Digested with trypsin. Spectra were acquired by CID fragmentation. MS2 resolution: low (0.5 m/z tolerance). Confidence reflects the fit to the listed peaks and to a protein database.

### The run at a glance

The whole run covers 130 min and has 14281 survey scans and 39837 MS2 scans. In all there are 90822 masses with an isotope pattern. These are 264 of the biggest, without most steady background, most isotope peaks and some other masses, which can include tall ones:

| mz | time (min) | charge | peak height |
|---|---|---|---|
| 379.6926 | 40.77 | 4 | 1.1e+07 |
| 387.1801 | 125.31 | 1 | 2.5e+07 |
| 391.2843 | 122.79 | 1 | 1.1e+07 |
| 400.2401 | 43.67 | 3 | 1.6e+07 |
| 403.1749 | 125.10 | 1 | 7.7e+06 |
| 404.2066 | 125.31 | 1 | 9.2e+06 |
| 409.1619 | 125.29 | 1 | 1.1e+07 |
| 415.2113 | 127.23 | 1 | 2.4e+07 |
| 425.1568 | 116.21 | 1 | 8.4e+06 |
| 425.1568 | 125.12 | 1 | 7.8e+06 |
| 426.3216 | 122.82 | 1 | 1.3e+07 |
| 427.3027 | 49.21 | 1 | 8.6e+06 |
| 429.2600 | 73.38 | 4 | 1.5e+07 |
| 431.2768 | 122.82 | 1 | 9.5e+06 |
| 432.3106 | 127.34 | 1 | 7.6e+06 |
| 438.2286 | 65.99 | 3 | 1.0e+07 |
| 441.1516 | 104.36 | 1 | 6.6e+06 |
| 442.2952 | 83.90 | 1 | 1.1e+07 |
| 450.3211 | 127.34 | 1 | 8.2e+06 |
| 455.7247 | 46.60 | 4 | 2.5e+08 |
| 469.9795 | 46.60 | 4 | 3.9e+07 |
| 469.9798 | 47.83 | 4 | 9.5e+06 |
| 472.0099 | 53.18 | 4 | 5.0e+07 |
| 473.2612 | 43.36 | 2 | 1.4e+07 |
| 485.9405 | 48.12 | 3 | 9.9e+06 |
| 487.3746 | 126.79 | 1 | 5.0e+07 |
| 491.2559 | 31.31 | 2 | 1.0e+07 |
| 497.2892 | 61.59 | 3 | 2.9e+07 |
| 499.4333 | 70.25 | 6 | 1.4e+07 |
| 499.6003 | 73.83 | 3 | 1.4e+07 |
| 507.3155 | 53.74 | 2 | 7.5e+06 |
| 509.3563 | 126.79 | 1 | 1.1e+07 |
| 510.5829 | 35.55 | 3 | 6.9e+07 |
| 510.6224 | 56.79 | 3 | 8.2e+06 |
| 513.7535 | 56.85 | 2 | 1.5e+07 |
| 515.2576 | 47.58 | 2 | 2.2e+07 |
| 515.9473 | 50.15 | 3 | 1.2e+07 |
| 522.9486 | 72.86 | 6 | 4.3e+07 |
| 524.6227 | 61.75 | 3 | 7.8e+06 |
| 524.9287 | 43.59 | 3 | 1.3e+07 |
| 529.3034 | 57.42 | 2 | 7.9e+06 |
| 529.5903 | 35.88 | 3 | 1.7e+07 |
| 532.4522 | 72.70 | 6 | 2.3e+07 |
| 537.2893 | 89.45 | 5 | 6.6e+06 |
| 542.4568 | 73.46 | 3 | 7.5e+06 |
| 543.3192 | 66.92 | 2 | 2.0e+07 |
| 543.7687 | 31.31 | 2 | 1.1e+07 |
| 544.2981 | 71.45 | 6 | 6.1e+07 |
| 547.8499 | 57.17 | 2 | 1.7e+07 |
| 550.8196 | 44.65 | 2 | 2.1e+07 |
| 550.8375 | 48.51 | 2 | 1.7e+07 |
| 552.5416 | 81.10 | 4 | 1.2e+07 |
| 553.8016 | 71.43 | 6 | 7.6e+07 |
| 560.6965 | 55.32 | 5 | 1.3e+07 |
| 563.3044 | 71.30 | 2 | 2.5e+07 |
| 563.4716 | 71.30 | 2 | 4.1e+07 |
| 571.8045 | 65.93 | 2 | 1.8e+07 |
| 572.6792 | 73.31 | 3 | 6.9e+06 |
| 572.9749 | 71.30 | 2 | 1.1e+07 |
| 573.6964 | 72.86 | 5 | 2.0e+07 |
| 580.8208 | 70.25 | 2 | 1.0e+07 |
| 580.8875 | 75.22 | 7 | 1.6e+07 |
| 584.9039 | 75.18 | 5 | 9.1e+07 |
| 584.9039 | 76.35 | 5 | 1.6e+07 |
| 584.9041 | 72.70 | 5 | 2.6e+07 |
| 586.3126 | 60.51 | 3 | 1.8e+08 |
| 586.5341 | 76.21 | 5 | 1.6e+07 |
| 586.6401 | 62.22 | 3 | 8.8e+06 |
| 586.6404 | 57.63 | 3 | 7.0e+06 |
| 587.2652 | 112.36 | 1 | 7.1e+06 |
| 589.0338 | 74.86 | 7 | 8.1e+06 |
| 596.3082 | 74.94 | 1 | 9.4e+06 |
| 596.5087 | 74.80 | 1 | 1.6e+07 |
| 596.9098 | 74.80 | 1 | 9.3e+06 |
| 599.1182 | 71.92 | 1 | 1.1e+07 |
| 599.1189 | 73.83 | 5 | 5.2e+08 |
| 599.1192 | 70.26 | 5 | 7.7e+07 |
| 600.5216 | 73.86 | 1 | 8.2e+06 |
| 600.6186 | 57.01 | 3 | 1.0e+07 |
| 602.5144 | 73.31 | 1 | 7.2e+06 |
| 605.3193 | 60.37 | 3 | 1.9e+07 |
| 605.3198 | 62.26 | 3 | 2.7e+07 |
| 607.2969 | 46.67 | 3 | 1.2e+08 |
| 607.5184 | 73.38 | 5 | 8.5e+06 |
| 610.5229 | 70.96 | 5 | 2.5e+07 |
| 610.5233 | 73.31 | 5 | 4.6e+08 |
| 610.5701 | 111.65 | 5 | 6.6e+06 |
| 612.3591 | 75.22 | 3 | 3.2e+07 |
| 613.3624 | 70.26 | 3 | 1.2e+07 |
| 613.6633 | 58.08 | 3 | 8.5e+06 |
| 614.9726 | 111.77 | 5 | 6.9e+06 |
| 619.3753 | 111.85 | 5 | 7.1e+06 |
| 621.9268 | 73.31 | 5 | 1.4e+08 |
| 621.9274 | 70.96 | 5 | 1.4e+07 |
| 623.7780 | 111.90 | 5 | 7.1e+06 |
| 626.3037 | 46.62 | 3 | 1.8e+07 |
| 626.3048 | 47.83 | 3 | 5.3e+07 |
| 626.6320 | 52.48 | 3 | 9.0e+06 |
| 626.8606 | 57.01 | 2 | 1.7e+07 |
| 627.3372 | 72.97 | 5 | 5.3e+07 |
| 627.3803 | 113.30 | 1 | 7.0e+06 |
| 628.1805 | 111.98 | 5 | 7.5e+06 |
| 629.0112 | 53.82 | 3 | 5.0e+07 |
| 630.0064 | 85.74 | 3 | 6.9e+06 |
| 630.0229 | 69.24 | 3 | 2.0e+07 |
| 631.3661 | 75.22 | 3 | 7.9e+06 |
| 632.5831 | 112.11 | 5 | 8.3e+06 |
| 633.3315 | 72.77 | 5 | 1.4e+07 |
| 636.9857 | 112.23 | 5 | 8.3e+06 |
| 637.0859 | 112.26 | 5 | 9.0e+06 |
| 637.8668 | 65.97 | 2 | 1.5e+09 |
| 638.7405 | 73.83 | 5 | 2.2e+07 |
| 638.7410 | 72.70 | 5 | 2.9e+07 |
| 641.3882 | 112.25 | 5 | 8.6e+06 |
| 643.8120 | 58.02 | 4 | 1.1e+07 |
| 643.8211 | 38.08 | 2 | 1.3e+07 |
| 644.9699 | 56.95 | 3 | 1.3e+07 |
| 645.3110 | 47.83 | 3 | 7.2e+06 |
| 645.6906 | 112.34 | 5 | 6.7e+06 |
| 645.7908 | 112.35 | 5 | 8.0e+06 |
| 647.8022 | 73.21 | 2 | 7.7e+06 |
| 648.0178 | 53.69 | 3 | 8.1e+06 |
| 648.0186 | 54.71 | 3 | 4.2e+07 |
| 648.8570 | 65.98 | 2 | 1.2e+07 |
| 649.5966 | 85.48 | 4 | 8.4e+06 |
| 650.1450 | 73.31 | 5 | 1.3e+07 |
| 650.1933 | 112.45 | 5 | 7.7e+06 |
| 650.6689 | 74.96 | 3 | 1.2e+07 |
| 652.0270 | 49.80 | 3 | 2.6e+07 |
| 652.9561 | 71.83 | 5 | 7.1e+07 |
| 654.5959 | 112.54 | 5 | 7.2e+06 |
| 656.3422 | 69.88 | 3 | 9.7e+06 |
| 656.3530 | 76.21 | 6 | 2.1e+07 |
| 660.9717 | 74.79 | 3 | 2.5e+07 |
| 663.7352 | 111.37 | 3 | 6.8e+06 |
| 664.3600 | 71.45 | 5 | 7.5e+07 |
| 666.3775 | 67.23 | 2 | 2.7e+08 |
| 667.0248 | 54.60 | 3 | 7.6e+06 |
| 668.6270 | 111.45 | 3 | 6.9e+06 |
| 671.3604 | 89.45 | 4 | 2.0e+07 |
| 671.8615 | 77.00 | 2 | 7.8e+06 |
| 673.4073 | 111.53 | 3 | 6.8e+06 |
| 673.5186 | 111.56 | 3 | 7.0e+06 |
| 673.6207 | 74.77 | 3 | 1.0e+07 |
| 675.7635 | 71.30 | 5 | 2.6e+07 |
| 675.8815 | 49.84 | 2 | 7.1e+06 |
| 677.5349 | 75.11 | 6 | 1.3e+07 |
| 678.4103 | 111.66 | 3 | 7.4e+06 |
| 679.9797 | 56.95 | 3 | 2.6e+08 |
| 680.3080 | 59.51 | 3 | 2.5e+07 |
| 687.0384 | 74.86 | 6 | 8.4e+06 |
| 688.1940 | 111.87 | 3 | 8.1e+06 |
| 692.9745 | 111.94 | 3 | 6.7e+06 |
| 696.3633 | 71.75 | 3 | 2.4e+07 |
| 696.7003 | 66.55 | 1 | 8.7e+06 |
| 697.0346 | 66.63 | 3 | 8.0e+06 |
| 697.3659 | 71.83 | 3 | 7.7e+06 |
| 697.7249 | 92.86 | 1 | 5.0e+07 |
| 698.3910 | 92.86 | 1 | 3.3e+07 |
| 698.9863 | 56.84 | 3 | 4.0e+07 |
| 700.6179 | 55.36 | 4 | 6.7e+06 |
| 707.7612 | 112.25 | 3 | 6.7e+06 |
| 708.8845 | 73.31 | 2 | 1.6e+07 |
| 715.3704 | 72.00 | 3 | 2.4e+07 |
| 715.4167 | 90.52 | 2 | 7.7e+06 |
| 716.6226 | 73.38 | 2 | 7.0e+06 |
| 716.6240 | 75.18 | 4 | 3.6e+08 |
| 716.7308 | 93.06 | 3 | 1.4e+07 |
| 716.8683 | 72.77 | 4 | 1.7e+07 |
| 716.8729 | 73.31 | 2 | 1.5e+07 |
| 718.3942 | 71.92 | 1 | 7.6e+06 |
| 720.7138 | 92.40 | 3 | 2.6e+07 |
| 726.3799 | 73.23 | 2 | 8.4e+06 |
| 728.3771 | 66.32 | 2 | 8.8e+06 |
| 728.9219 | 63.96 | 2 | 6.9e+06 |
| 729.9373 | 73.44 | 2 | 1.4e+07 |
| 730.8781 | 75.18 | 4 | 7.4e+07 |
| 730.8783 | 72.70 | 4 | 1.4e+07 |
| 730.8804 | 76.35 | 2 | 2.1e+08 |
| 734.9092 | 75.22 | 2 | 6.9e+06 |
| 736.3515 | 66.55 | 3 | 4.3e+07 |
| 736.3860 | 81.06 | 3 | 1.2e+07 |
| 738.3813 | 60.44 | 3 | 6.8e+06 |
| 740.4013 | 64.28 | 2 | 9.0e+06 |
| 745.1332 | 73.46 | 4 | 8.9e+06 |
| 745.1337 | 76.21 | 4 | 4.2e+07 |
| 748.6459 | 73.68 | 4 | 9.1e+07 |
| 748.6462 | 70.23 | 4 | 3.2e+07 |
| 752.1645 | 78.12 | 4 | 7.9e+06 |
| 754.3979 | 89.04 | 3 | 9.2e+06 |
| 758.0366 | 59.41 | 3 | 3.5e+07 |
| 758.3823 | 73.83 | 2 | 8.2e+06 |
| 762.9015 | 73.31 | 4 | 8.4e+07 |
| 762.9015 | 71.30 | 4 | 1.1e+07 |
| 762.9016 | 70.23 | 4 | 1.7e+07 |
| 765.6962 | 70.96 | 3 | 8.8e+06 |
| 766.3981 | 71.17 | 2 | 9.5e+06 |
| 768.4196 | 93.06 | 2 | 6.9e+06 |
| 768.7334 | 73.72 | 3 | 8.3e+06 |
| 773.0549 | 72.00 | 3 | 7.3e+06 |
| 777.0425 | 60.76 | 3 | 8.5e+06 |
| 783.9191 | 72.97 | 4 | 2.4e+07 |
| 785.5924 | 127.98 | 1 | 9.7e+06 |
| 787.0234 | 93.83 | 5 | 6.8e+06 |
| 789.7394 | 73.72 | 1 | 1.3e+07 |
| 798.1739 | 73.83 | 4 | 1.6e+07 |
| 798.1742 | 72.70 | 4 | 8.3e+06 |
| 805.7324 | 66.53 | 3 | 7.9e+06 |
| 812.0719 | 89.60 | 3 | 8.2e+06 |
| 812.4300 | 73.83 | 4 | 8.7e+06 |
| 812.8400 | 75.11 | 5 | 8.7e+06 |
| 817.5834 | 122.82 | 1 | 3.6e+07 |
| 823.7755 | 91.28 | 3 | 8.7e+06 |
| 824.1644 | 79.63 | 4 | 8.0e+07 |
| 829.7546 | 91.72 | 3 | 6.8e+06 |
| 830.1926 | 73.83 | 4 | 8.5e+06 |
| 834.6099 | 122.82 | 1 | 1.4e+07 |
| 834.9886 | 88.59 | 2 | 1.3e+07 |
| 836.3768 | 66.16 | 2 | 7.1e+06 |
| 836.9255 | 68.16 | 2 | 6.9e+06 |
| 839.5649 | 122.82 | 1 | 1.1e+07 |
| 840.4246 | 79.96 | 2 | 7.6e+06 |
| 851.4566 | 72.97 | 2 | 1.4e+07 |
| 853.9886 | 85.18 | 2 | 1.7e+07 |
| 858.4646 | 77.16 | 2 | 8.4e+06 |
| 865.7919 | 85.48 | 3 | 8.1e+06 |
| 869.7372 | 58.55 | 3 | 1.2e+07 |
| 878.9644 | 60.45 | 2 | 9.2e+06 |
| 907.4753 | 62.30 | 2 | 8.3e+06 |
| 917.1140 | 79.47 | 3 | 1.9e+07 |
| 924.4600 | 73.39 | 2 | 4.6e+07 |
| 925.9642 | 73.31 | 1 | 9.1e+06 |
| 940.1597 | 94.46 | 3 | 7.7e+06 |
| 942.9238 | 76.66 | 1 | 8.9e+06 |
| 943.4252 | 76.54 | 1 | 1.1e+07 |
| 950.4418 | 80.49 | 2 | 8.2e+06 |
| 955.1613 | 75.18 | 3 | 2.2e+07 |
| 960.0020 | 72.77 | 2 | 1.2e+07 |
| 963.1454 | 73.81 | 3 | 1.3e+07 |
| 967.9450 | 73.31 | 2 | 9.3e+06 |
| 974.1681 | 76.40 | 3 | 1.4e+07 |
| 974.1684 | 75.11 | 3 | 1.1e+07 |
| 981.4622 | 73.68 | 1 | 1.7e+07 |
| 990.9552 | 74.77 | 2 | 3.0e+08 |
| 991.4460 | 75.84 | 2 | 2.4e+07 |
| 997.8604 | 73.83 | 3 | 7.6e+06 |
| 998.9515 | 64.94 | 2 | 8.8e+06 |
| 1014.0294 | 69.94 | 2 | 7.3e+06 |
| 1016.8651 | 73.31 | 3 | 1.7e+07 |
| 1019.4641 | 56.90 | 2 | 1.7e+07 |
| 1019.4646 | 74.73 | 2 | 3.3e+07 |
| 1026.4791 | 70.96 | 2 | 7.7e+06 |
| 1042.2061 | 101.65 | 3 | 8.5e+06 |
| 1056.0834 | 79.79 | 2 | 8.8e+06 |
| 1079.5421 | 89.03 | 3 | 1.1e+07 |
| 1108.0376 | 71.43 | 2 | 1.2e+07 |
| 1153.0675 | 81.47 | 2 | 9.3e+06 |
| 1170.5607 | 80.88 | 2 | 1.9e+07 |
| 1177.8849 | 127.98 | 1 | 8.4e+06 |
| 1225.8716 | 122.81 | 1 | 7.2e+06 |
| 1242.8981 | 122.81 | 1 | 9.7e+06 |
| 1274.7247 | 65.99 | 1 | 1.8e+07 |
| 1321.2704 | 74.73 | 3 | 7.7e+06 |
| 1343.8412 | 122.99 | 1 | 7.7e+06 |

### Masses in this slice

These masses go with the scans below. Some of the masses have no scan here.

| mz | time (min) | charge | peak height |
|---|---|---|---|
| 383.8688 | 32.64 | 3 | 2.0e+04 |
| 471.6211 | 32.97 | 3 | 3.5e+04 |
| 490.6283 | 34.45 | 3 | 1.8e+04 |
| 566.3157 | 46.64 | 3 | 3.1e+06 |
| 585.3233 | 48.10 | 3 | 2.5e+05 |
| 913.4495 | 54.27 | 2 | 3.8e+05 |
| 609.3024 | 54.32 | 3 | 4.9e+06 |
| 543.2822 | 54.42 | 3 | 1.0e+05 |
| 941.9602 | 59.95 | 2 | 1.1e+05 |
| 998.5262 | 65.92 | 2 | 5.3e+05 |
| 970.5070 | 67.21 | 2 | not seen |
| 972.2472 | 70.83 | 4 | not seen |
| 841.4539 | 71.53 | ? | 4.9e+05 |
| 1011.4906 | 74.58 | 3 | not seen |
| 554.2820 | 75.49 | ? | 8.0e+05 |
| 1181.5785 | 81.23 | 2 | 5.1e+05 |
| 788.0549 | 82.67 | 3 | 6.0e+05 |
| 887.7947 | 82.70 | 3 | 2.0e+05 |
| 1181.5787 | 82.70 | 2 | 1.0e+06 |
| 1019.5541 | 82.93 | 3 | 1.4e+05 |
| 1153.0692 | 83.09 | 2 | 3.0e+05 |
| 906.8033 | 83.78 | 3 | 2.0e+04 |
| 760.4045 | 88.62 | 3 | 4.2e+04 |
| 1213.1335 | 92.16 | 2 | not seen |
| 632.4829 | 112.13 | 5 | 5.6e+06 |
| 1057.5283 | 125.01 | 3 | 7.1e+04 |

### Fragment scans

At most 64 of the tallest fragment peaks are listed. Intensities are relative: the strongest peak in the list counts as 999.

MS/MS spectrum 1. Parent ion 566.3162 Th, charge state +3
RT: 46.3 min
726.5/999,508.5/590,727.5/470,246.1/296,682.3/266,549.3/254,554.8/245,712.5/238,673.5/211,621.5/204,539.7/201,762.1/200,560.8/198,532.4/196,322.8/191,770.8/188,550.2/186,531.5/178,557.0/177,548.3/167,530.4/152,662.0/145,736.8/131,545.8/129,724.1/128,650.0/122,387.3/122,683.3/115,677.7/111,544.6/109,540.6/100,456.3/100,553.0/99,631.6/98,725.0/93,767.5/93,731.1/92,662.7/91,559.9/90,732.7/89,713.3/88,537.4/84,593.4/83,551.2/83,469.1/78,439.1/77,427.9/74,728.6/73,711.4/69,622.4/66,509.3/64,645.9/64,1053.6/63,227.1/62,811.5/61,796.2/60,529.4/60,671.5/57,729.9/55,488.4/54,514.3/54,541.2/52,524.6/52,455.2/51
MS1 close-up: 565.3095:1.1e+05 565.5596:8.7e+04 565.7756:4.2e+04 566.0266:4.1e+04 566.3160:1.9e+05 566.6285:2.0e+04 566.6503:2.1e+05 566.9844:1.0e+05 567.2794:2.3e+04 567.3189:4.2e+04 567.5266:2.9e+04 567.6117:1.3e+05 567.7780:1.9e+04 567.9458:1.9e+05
Fragment ions: y2 at 246.1 | y5²⁺ at 322.8 | y6²⁺ at 387.3 | y8²⁺ at 508.5 | y10²⁺ at 621.5 | y11²⁺ at 677.7 | y13³⁺ at 537.4 | b4 at 456.3 | b6 at 682.3 | b9 at 1053.6 | b11²⁺ at 662.0 | b12²⁺ at 726.5 | b13²⁺ at 762.1 | y4-NH3 at 514.3 | b2-NH3 at 227.1 | b6 13C at 683.3
Candidate: SRVLPELEEIREAR, probability 0.99

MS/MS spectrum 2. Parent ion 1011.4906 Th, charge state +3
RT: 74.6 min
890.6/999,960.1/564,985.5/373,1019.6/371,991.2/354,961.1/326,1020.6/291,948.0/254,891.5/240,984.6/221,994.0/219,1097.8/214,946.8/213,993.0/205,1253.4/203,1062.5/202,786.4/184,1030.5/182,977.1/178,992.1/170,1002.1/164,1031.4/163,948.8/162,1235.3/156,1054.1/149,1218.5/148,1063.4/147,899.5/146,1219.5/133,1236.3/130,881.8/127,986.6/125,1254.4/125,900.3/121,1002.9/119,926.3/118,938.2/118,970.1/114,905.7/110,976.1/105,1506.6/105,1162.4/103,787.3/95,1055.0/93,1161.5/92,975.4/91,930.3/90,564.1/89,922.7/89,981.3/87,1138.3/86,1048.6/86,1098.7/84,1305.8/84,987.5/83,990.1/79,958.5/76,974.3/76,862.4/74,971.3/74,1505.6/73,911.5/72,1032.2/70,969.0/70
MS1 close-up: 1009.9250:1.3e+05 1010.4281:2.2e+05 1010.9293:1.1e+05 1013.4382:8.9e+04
Fragment ions: y9 at 1062.5 | y15²⁺ at 890.6 | y16²⁺ at 948.0 | y18²⁺ at 1054.1 | y19²⁺ at 1097.8 | y20²⁺ at 1161.5 | y21²⁺ at 1235.3 | y22³⁺ at 862.4 | b4 at 564.1 | b9 at 1138.3 | b10 at 1253.4 | b22²⁺ at 1305.8 | b16-H2O²⁺ at 977.1 | b7 or b15-H2O²⁺ at 926.3 | y9 13C at 1063.4 | b10 13C at 1254.4
Candidate: [Carbamidomethyl]-YDLDFKSPDDPSRYITPDQLADLYK, probability 0.30; alternatively something else, probability 0.70

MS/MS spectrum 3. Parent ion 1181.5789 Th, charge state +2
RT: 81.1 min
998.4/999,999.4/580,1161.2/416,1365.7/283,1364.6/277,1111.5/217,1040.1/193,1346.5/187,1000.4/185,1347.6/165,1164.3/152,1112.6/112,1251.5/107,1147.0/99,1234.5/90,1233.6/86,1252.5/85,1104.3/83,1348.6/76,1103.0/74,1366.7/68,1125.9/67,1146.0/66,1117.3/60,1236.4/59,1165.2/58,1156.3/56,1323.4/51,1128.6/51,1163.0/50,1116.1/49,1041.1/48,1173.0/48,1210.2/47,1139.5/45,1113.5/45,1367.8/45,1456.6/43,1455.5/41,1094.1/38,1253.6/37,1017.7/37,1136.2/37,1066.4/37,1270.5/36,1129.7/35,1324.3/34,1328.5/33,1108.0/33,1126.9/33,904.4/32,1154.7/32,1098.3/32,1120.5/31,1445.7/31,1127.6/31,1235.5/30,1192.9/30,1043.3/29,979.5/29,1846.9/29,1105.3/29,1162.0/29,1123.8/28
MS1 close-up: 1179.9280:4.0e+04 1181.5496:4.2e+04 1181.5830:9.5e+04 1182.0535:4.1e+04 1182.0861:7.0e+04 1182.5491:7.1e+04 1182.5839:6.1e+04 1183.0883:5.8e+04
Fragment ions: y9 at 998.4 | y10 at 1111.5 | b11 at 1251.5 | b12 at 1364.6 | b11-H2O at 1233.6 | b12-H2O at 1346.5 | y9 13C at 999.4 | y10 13C at 1112.6 | b11 13C at 1252.5 | b12-H2O 13C at 1347.6 | b12 13C at 1365.7
Candidate: SLESFLDC[Carbamidomethyl]SLVLPPTD[Carbamidomethyl]APSEK, probability 0.25; alternatively SLESFLDC[Carbamidomethyl]SLVLPPTDAPSE[Carbamidomethyl]K, probability 0.10; alternatively something else, probability 0.65
Same sequence; the site is what is uncertain.

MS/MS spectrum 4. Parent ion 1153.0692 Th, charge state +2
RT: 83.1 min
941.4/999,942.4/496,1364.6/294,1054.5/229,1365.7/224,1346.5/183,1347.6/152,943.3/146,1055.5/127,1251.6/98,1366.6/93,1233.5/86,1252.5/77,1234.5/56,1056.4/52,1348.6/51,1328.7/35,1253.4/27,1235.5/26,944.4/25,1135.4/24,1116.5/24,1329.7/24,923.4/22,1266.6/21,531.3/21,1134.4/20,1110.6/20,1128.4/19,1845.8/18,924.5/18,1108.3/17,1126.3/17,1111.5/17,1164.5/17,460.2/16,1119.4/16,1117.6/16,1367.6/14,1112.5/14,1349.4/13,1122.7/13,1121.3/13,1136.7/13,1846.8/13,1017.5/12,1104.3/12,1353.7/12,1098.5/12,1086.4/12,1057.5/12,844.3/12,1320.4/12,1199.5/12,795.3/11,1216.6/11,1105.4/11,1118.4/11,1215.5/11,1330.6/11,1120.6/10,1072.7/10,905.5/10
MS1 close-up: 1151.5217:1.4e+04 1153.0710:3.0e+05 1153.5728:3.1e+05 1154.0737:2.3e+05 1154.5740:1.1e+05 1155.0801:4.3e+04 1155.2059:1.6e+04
Fragment ions: y4 at 460.2 | y5 at 531.3 | y9 at 941.4 | y10 at 1054.5 | y12 at 1266.6 | b11 at 1251.6 | b12 at 1364.6 | y9-H2O at 923.4 | b10-H2O at 1134.4 | b11-H2O at 1233.5 | b12-H2O at 1346.5 | y9 13C at 942.4 | y10 13C at 1055.5 | b11-H2O 13C at 1234.5 | b11 13C at 1252.5 | b12-H2O 13C at 1347.6 | b12 13C at 1365.7
Candidate: SLESFLDC[Carbamidomethyl]SLVLPPTDAPSEK, probability 0.90

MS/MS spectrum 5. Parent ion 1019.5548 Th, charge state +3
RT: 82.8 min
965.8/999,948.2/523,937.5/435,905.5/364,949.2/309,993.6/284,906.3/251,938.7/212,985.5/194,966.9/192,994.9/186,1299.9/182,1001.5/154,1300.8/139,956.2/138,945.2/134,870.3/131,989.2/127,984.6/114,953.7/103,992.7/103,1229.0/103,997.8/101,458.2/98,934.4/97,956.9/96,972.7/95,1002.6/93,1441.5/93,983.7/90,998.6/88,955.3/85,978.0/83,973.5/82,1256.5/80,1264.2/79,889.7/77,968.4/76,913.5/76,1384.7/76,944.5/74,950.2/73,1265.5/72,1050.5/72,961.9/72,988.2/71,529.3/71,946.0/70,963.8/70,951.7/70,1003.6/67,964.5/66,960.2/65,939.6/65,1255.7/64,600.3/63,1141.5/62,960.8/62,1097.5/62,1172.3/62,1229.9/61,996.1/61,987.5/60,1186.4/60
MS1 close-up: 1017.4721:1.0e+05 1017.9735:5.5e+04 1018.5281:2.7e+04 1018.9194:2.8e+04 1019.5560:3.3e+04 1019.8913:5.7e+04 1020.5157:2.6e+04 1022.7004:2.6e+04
Fragment ions: y4 at 458.2 | y5 at 529.3 | y6 at 600.3 | y10 at 1050.5 | b16²⁺ at 889.7 | b22²⁺ at 1229.0 | b23²⁺ at 1264.2 | b24²⁺ at 1299.9 | b26²⁺ at 1384.7 | b27²⁺ at 1441.5 | y18-H2O²⁺ at 937.5 | b8-NH3 at 905.5
Candidate: LIVQPNTRLEGSEVQLVEYEASAAGLIR picked at isotope +1, probability 0.45; alternatively LIVQPNTRLEGSDVQLLEYEASAAGLIR picked at isotope +1, probability 0.15; alternatively something else, probability 0.40
Different peptides fit this precursor.

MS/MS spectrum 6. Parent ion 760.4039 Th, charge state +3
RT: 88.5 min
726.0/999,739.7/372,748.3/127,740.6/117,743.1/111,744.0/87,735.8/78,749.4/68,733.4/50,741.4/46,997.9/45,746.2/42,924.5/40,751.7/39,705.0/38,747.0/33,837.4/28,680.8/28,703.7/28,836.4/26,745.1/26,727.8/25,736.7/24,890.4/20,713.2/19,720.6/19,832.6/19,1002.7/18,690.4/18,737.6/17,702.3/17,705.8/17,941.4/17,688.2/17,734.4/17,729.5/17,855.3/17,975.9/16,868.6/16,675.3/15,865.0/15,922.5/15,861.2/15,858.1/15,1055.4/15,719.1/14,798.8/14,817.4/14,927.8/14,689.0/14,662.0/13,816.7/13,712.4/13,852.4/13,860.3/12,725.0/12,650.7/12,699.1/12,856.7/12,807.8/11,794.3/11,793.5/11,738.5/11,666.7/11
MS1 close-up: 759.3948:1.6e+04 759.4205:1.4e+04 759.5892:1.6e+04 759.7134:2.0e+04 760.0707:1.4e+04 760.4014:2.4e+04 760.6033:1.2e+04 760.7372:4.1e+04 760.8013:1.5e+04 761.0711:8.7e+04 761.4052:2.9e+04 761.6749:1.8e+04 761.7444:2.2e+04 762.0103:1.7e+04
Fragment ions: no ion series assigned
Candidate: no peptide assigned

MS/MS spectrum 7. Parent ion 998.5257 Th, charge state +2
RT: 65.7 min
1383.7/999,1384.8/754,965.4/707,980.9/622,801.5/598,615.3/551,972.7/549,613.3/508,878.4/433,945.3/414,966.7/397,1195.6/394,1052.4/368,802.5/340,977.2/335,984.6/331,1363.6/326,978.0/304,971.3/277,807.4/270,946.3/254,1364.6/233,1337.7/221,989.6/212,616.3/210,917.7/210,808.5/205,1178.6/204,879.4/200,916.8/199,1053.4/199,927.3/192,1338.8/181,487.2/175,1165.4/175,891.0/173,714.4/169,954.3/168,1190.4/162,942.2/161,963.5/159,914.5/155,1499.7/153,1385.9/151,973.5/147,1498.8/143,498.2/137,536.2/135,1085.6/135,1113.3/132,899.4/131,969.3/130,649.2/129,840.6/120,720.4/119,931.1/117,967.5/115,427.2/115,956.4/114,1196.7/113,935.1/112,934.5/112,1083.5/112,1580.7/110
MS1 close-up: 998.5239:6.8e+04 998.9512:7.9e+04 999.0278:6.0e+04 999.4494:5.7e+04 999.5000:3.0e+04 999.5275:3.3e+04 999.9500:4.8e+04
Fragment ions: y4 at 487.2 | y5 at 615.3 | y6 at 714.4 | y7 at 801.5 | y8 at 914.5 | y13 at 1383.7 | y14 at 1498.8 | y17²⁺ at 878.4 | y18²⁺ at 934.5 | b4 at 427.2 | b5 at 498.2 | b6 at 613.3 | b10 at 969.3 | b12 at 1195.6 | b16 at 1580.7 | b12-NH3 at 1178.6 | b14-H2O at 1363.6 | prec-H2O²⁺ at 989.6 | y5 13C at 616.3 | y7 13C at 802.5 | b12 13C at 1196.7 | y13 13C at 1384.8 | y14 13C at 1499.7
Candidate: [Carbamidomethyl]-ALNAADPGSDLLSVQALQR, probability 0.85; alternatively something else, probability 0.15

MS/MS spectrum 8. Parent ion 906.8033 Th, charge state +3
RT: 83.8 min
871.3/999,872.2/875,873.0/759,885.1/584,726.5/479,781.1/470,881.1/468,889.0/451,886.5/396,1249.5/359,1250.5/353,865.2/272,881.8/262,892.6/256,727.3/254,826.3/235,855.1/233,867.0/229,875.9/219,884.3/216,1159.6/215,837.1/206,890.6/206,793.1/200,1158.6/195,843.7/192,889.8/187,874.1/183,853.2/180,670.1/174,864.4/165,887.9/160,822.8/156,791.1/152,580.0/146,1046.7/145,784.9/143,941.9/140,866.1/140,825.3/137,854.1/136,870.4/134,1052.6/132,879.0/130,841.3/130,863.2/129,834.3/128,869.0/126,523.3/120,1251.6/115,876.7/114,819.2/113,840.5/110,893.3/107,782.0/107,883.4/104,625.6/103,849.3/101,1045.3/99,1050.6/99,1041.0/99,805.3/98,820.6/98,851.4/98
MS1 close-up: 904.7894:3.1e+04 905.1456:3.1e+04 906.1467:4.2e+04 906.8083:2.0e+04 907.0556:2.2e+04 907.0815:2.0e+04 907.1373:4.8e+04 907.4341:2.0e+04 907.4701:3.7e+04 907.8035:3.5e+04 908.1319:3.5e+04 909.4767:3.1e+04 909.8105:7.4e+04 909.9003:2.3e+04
Fragment ions: y6 at 826.3 | y10 at 1249.5 | y13²⁺ at 781.1 | b8 at 1045.3 | b8²⁺ at 523.3 | b9 at 1158.6 | b9²⁺ at 580.0 | b19²⁺ at 1159.6 | b12-H2O²⁺ at 726.5 | y10 13C at 1250.5
Candidate: [Carbamidomethyl]-FRENVQDVLPTLPNPDDYFLLR, probability 0.30; alternatively something else, probability 0.70

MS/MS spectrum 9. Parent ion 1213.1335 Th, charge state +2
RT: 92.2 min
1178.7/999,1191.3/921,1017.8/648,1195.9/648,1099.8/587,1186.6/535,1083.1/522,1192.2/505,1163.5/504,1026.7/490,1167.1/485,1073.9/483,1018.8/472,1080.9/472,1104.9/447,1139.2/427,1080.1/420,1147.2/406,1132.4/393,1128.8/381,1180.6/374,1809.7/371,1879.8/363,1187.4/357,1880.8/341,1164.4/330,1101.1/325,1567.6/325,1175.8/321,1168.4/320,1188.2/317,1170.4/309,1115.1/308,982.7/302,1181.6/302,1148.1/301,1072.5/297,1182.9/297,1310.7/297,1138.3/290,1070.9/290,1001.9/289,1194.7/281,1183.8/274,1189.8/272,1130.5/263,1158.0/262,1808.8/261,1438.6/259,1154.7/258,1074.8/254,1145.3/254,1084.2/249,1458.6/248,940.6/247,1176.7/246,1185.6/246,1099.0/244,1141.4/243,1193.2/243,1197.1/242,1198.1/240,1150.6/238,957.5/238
Fragment ions: y11 at 1186.6 | b11 at 1310.7 | b12 at 1438.6 | b13 at 1567.6 | b15 at 1808.8 | b16 at 1879.8 | b16²⁺ or a8 at 940.6 | y11 13C at 1187.4 | b16 13C at 1880.8
Candidate: IQLLEEELDRAQEQLATALQN, probability 0.55; alternatively something else, probability 0.45

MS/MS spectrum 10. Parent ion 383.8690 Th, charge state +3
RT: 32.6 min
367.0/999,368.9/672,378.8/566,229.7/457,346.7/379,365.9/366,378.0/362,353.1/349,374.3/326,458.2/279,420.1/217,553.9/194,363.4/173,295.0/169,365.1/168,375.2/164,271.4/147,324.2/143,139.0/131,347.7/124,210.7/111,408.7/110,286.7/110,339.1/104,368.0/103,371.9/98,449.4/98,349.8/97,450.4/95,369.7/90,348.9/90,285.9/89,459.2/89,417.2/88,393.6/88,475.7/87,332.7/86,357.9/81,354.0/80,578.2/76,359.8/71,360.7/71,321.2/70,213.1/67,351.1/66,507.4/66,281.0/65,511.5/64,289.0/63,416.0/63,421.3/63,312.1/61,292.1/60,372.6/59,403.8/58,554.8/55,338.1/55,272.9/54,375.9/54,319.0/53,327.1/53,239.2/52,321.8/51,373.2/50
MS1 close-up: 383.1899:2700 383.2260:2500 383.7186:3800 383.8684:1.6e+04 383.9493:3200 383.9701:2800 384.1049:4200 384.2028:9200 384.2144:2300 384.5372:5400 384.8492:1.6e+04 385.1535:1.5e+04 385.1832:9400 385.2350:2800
Fragment ions: y3 at 458.2 | y3²⁺ at 229.7 | y8²⁺ at 475.7 | y9²⁺ at 511.5 | b5 at 507.4 | b6 at 578.2 | b7²⁺ at 346.7 | prec-H2O³⁺ at 378.0 | y3 13C at 459.2
Candidate: [Carbamidomethyl]-AAHLGANPWR, probability 0.60; alternatively AAH[Carbamidomethyl]LGANPWR, probability 0.15; alternatively something else, probability 0.25
Same sequence; the site is what is uncertain.

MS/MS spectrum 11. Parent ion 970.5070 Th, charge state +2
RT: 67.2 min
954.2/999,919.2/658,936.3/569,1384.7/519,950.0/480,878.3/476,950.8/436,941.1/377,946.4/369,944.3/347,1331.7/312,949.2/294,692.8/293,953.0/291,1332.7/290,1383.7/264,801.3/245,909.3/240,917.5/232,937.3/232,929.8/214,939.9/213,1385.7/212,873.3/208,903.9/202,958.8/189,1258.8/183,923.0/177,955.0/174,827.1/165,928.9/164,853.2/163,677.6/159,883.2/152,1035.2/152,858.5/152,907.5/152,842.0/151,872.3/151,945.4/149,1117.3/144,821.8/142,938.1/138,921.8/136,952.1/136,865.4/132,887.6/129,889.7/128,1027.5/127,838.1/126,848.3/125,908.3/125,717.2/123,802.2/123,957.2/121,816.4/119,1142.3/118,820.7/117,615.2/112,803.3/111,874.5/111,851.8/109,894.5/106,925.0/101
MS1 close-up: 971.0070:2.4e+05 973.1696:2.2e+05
Fragment ions: no ion series assigned
Candidate: unidentified

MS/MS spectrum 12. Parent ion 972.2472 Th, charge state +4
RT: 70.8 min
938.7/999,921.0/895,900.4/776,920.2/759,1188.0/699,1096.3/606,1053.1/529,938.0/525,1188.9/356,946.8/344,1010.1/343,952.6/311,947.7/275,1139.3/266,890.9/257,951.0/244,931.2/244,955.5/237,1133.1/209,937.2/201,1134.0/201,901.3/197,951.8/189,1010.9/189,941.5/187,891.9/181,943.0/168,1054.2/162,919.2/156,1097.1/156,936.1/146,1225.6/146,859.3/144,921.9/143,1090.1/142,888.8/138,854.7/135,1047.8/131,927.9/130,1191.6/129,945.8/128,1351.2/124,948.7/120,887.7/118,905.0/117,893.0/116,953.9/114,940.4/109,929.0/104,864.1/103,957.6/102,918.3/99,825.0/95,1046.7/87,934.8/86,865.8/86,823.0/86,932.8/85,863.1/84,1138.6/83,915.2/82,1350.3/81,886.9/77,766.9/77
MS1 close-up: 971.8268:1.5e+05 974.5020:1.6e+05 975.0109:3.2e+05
Fragment ions: no ion series assigned
Candidate: none found

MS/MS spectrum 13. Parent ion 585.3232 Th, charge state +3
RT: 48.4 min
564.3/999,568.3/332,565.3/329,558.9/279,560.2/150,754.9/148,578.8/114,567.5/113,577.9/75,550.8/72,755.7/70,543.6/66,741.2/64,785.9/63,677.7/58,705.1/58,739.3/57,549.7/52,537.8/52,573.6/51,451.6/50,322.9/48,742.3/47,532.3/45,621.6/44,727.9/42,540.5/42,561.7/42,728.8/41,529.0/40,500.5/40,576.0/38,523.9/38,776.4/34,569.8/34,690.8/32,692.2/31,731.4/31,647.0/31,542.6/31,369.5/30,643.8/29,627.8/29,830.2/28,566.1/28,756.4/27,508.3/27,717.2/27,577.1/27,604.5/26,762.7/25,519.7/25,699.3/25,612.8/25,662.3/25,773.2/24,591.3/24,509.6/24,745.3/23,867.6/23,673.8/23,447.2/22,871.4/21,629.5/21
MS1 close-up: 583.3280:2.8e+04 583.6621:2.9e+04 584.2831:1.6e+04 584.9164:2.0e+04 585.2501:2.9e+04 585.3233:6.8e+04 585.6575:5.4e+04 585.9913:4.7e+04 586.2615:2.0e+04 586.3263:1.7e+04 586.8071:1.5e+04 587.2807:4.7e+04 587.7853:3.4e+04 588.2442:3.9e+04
Fragment ions: b6 at 739.3 | b12²⁺ at 754.9
Candidate: [Carbamidomethyl]-SRVLPELEEIREAR, probability 0.65; alternatively something else, probability 0.35

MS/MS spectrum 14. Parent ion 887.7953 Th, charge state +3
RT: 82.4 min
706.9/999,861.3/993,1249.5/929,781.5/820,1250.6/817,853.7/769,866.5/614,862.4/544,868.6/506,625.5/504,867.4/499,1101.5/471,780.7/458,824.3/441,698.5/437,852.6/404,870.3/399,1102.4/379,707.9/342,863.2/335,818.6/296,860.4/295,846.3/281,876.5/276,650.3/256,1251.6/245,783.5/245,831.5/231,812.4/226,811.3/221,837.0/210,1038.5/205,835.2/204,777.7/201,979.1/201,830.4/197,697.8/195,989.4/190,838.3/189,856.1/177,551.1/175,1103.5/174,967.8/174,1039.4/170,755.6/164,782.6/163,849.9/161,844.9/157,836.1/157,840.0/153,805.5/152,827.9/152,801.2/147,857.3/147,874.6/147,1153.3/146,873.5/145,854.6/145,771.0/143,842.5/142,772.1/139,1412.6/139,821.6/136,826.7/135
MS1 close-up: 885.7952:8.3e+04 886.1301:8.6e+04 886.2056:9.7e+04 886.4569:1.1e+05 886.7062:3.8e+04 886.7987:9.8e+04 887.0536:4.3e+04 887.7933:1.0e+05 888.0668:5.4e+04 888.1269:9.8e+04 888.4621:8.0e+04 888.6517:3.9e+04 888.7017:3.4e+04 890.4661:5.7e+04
Fragment ions: y8 at 1038.5 | y10 at 1249.5 | y10²⁺ at 625.5 | y13²⁺ at 780.7 | b9 at 1101.5 | b11²⁺ at 650.3 | b12 at 1412.6 | b12²⁺ at 706.9 | b13²⁺ at 755.6 | b14²⁺ at 812.4 | b15²⁺ at 861.3 | y8 13C at 1039.4 | b9 13C at 1102.4 | y10 13C at 1250.6
Candidate: FRENVQDVLPTLPNPDDYFLLR, probability 0.90

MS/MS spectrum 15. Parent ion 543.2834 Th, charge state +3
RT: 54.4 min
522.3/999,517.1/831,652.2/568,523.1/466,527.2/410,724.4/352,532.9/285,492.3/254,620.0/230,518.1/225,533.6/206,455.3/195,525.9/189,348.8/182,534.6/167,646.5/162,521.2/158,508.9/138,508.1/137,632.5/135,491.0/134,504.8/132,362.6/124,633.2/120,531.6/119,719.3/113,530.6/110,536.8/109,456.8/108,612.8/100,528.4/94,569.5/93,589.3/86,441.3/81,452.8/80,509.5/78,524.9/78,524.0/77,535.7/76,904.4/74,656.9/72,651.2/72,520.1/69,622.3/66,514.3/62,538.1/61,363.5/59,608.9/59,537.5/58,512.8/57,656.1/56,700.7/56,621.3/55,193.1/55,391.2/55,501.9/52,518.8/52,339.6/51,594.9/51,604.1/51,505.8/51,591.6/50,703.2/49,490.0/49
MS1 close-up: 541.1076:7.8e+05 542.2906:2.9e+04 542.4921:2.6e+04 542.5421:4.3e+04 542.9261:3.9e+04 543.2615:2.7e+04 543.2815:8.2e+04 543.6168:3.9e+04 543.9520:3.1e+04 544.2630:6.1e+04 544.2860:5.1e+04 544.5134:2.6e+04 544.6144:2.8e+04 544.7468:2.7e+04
Fragment ions: y4 at 491.0 | y5 at 620.0 | y6 at 719.3 | y8 at 904.4 | y8²⁺ at 452.8 | y11²⁺ at 651.2 | b4 at 538.1 | b5 at 724.4 | b5²⁺ at 362.6 | b6²⁺ at 391.2 | b7²⁺ at 455.3 | b8²⁺ at 504.8 | b9²⁺ at 569.5 | b4-H2O at 520.1
Candidate: [Carbamidomethyl]-IRNPWGQVEWTGK, probability 0.70; alternatively something else, probability 0.30

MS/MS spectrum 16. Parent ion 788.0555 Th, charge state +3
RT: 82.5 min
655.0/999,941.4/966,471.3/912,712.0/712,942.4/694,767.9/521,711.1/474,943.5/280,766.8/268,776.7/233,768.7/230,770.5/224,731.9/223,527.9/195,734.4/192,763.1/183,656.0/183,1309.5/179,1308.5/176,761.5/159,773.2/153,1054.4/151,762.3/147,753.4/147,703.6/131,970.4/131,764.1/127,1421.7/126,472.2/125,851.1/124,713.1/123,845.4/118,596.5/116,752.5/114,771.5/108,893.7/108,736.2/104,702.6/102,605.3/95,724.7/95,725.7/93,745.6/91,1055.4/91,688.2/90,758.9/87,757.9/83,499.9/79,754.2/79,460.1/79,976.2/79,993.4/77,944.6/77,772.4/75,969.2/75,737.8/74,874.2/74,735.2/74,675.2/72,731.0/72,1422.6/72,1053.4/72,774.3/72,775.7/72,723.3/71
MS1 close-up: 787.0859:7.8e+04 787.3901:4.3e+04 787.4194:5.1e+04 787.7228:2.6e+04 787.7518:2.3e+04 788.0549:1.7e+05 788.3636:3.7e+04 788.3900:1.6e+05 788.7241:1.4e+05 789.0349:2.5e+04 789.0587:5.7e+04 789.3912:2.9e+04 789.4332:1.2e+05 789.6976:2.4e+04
Fragment ions: y4 at 460.1 | y9 at 941.4 | y9²⁺ at 471.3 | y10 at 1054.4 | y10²⁺ at 527.9 | y14²⁺ at 757.9 | y19²⁺ at 1053.4 | b6 at 734.4 | b10²⁺ at 605.3 | b11 at 1308.5 | b11²⁺ at 655.0 | b12 at 1421.7 | b12²⁺ at 711.1 | b10-H2O²⁺ at 596.5 | b6 13C at 735.2 | y9 13C at 942.4 | y10 13C at 1055.4 | b11 13C at 1309.5 | b12 13C at 1422.6
Candidate: [Carbamidomethyl]-SLESFLDC[Carbamidomethyl]SLVLPPTDAPSEK, probability 0.30; alternatively something else, probability 0.70

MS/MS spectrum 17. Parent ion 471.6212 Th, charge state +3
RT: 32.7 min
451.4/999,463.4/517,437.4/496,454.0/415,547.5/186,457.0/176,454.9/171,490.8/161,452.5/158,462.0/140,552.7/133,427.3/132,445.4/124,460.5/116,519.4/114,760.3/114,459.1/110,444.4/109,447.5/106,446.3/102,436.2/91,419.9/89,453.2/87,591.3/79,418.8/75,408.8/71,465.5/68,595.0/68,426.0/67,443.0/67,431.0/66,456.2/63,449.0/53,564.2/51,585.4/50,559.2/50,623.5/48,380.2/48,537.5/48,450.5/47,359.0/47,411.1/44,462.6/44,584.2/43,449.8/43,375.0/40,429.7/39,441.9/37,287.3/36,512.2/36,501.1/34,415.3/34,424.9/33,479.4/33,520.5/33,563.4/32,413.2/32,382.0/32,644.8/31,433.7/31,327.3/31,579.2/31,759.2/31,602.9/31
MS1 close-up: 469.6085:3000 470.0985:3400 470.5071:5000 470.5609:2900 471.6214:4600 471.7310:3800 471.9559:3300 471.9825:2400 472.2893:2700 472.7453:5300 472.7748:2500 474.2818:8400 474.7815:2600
Fragment ions: y10²⁺ at 547.5
Candidate: YRPRAPIIAVTR, probability 0.90

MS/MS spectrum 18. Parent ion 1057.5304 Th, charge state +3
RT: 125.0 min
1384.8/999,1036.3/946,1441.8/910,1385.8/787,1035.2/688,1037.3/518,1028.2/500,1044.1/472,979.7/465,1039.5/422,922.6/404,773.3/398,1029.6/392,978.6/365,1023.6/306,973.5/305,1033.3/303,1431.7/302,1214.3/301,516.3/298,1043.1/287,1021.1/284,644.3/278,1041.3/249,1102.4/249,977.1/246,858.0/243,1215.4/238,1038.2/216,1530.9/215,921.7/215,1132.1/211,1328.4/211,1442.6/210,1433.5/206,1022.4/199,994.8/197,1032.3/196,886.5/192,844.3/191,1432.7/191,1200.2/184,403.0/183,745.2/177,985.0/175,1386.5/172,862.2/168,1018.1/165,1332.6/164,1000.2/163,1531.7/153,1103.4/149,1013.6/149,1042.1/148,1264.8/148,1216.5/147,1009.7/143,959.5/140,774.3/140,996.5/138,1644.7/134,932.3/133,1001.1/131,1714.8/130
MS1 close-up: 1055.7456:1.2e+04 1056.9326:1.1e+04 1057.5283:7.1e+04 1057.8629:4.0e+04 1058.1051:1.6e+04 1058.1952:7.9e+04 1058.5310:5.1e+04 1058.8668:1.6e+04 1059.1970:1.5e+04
Fragment ions: y3 at 403.0 | y4 at 516.3 | y5 at 644.3 | y6 at 773.3 | y7 at 844.3 | y8 at 973.5 | y9 at 1102.4 | b6 at 745.2 | b13 at 1332.6 | b14 at 1431.7 | b17 at 1714.8 | b17²⁺ at 858.0 | b18²⁺ at 886.5 | b19²⁺ at 921.7 | b20²⁺ at 978.6 | b21²⁺ at 1035.2 | b26²⁺ at 1328.4 | b27²⁺ at 1384.8 | y6 13C at 774.3 | y9 13C at 1103.4 | b14 13C at 1432.7
Candidate: [Carbamidomethyl]-SQDDEIGDGTTGVVVLAGALLEEAEQLLDR, probability 0.30; alternatively something else, probability 0.70

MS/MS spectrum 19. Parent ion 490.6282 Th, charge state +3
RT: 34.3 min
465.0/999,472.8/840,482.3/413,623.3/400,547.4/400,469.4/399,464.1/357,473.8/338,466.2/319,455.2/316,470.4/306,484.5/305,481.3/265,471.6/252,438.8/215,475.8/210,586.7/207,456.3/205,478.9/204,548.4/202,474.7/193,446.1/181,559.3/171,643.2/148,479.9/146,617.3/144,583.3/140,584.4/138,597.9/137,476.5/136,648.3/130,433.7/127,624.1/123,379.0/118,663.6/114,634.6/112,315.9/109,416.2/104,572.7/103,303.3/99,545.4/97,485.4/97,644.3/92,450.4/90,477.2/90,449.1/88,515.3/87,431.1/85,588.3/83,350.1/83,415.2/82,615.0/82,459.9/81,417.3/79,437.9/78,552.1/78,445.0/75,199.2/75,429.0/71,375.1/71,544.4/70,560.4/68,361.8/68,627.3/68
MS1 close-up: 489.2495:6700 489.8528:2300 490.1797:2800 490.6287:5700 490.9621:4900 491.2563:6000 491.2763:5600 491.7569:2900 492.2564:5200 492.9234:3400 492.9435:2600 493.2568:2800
Fragment ions: y3 at 375.1 | y5 at 559.3 | y10²⁺ at 547.4 | b10²⁺ at 597.9 | b11²⁺ at 648.3 | y4 or a3 at 446.1 | prec-H2O³⁺ at 484.5 | y5 13C at 560.4
Candidate: [Carbamidomethyl]-YRPRAPIIAVTR, probability 0.50; alternatively something else, probability 0.50

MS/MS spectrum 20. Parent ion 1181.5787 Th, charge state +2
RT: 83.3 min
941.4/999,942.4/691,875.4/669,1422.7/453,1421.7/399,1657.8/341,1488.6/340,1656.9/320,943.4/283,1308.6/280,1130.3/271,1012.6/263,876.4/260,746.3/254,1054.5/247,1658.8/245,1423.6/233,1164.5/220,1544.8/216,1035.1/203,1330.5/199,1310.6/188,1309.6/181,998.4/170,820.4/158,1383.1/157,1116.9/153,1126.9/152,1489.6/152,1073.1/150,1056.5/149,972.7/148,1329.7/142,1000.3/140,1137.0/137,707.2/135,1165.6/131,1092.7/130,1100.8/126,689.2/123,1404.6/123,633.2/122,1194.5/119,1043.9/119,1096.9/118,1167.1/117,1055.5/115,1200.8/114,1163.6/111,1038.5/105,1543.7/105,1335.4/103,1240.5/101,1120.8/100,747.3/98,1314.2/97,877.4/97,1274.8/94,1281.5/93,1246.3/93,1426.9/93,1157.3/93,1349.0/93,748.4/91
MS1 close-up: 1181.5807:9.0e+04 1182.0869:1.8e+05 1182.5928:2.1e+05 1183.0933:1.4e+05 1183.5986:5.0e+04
Fragment ions: y9 at 941.4 | y10 at 1054.5 | b11 at 1308.6 | b12 at 1421.7 | y9 13C at 942.4 | y10 13C at 1055.5 | b11 13C at 1309.6
Candidate: [Carbamidomethyl]-SLESFLDC[Carbamidomethyl]SLVLPPTDAPSEK, probability 0.35; alternatively something else, probability 0.65

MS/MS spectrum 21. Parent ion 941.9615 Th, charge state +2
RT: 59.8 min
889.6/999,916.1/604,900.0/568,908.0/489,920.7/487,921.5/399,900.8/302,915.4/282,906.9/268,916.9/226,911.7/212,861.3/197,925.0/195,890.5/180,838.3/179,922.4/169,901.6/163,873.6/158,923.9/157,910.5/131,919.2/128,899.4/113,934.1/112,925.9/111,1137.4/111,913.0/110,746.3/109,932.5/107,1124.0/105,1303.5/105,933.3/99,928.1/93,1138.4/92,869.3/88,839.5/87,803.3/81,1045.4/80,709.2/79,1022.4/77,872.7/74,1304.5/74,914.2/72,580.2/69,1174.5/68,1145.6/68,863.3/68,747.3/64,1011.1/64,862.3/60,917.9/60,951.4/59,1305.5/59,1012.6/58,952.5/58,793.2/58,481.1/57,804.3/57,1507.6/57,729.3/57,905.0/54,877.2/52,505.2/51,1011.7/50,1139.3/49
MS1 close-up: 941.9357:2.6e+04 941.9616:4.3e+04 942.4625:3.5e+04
Fragment ions: y4 at 505.2 | y6 at 746.3 | y7 at 861.3 | y8 at 932.5 | y9 at 1045.4 | y10 at 1174.5 | y11 at 1303.5 | b4 at 481.1 | b5 at 580.2 | b6 at 709.2 | b7 at 838.3 | b8 at 951.4 | b9 at 1022.4 | b10 at 1137.4 | b13 at 1507.6 | y6-NH3 at 729.3 | y8-NH3 at 915.4 | y6 13C at 747.3 | b7 13C at 839.5 | y7 13C at 862.3 | b10 13C at 1138.4 | y11 13C at 1304.5
Candidate: H[Carbamidomethyl]SQAVEELADQLEQTK, probability 0.25; alternatively [Carbamidomethyl]-HSQAVEELADQLEQTK, probability 0.20; alternatively something else, probability 0.55
Same sequence; the site is what is uncertain.

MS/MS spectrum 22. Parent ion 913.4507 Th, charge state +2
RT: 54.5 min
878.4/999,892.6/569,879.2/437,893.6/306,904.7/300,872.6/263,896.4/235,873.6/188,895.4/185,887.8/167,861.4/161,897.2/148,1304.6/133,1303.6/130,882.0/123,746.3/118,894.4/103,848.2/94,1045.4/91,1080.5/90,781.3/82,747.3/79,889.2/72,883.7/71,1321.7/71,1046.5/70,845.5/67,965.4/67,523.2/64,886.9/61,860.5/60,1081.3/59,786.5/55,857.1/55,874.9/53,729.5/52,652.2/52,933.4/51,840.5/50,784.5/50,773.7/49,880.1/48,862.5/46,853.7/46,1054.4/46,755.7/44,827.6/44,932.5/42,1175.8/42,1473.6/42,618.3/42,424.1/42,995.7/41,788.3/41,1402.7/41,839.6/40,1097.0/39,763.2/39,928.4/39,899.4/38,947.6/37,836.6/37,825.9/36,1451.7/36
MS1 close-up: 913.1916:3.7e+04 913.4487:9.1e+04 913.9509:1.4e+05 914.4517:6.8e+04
Fragment ions: y5 at 618.3 | y6 at 746.3 | y7 at 861.4 | y8 at 932.5 | y9 at 1045.4 | y11 at 1303.6 | y12 at 1402.7 | y13 at 1473.6 | b4 at 424.1 | b5 at 523.2 | b6 at 652.2 | b7 at 781.3 | b9 at 965.4 | b10 at 1080.5 | b12 at 1321.7 | b7-H2O at 763.2 | b9-H2O at 947.6 | b12-NH3 at 1304.6 | y7 13C at 862.5 | y9 13C at 1046.5 | b10 13C at 1081.3
Candidate: HSQAVEELADQLEQTK, probability 0.99

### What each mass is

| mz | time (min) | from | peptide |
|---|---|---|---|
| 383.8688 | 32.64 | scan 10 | [Carbamidomethyl]-AAHLGANPWR (uncertain) |
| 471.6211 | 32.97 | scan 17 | YRPRAPIIAVTR |
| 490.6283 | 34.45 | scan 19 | [Carbamidomethyl]-YRPRAPIIAVTR (uncertain) |
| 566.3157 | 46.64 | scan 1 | SRVLPELEEIREAR |
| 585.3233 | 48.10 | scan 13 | [Carbamidomethyl]-SRVLPELEEIREAR (uncertain) |
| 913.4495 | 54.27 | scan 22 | HSQAVEELADQLEQTK |
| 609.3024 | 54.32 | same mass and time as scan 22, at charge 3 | HSQAVEELADQLEQTK |
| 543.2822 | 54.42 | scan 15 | [Carbamidomethyl]-IRNPWGQVEWTGK (uncertain) |
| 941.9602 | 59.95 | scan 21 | H[Carbamidomethyl]SQAVEELADQLEQTK (only a guess) |
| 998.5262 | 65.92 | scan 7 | [Carbamidomethyl]-ALNAADPGSDLLSVQALQR |
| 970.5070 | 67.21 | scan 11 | unassigned |
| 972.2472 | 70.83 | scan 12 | unassigned |
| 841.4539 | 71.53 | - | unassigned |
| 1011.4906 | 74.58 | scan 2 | [Carbamidomethyl]-YDLDFKSPDDPSRYITPDQLADLYK (only a guess) |
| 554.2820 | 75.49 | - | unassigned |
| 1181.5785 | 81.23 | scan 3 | SLESFLDC[Carbamidomethyl]SLVLPPTD[Carbamidomethyl]APSEK (only a guess) |
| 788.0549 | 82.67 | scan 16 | [Carbamidomethyl]-SLESFLDC[Carbamidomethyl]SLVLPPTDAPSEK (only a guess) |
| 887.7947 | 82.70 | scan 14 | FRENVQDVLPTLPNPDDYFLLR |
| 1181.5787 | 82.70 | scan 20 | [Carbamidomethyl]-SLESFLDC[Carbamidomethyl]SLVLPPTDAPSEK (only a guess) |
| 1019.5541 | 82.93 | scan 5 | LIVQPNTRLEGSEVQLVEYEASAAGLIR picked at isotope +1 (only a guess) |
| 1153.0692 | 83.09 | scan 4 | SLESFLDC[Carbamidomethyl]SLVLPPTDAPSEK |
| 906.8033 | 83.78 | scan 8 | [Carbamidomethyl]-FRENVQDVLPTLPNPDDYFLLR (only a guess) |
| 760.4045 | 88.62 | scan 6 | unassigned |
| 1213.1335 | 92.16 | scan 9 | IQLLEEELDRAQEQLATALQN (uncertain) |
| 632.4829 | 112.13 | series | likely an ethoxylated polymer, in a series 44.026 Da apart in neutral mass |
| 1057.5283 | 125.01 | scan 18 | [Carbamidomethyl]-SQDDEIGDGTTGVVVLAGALLEEAEQLLDR (only a guess) |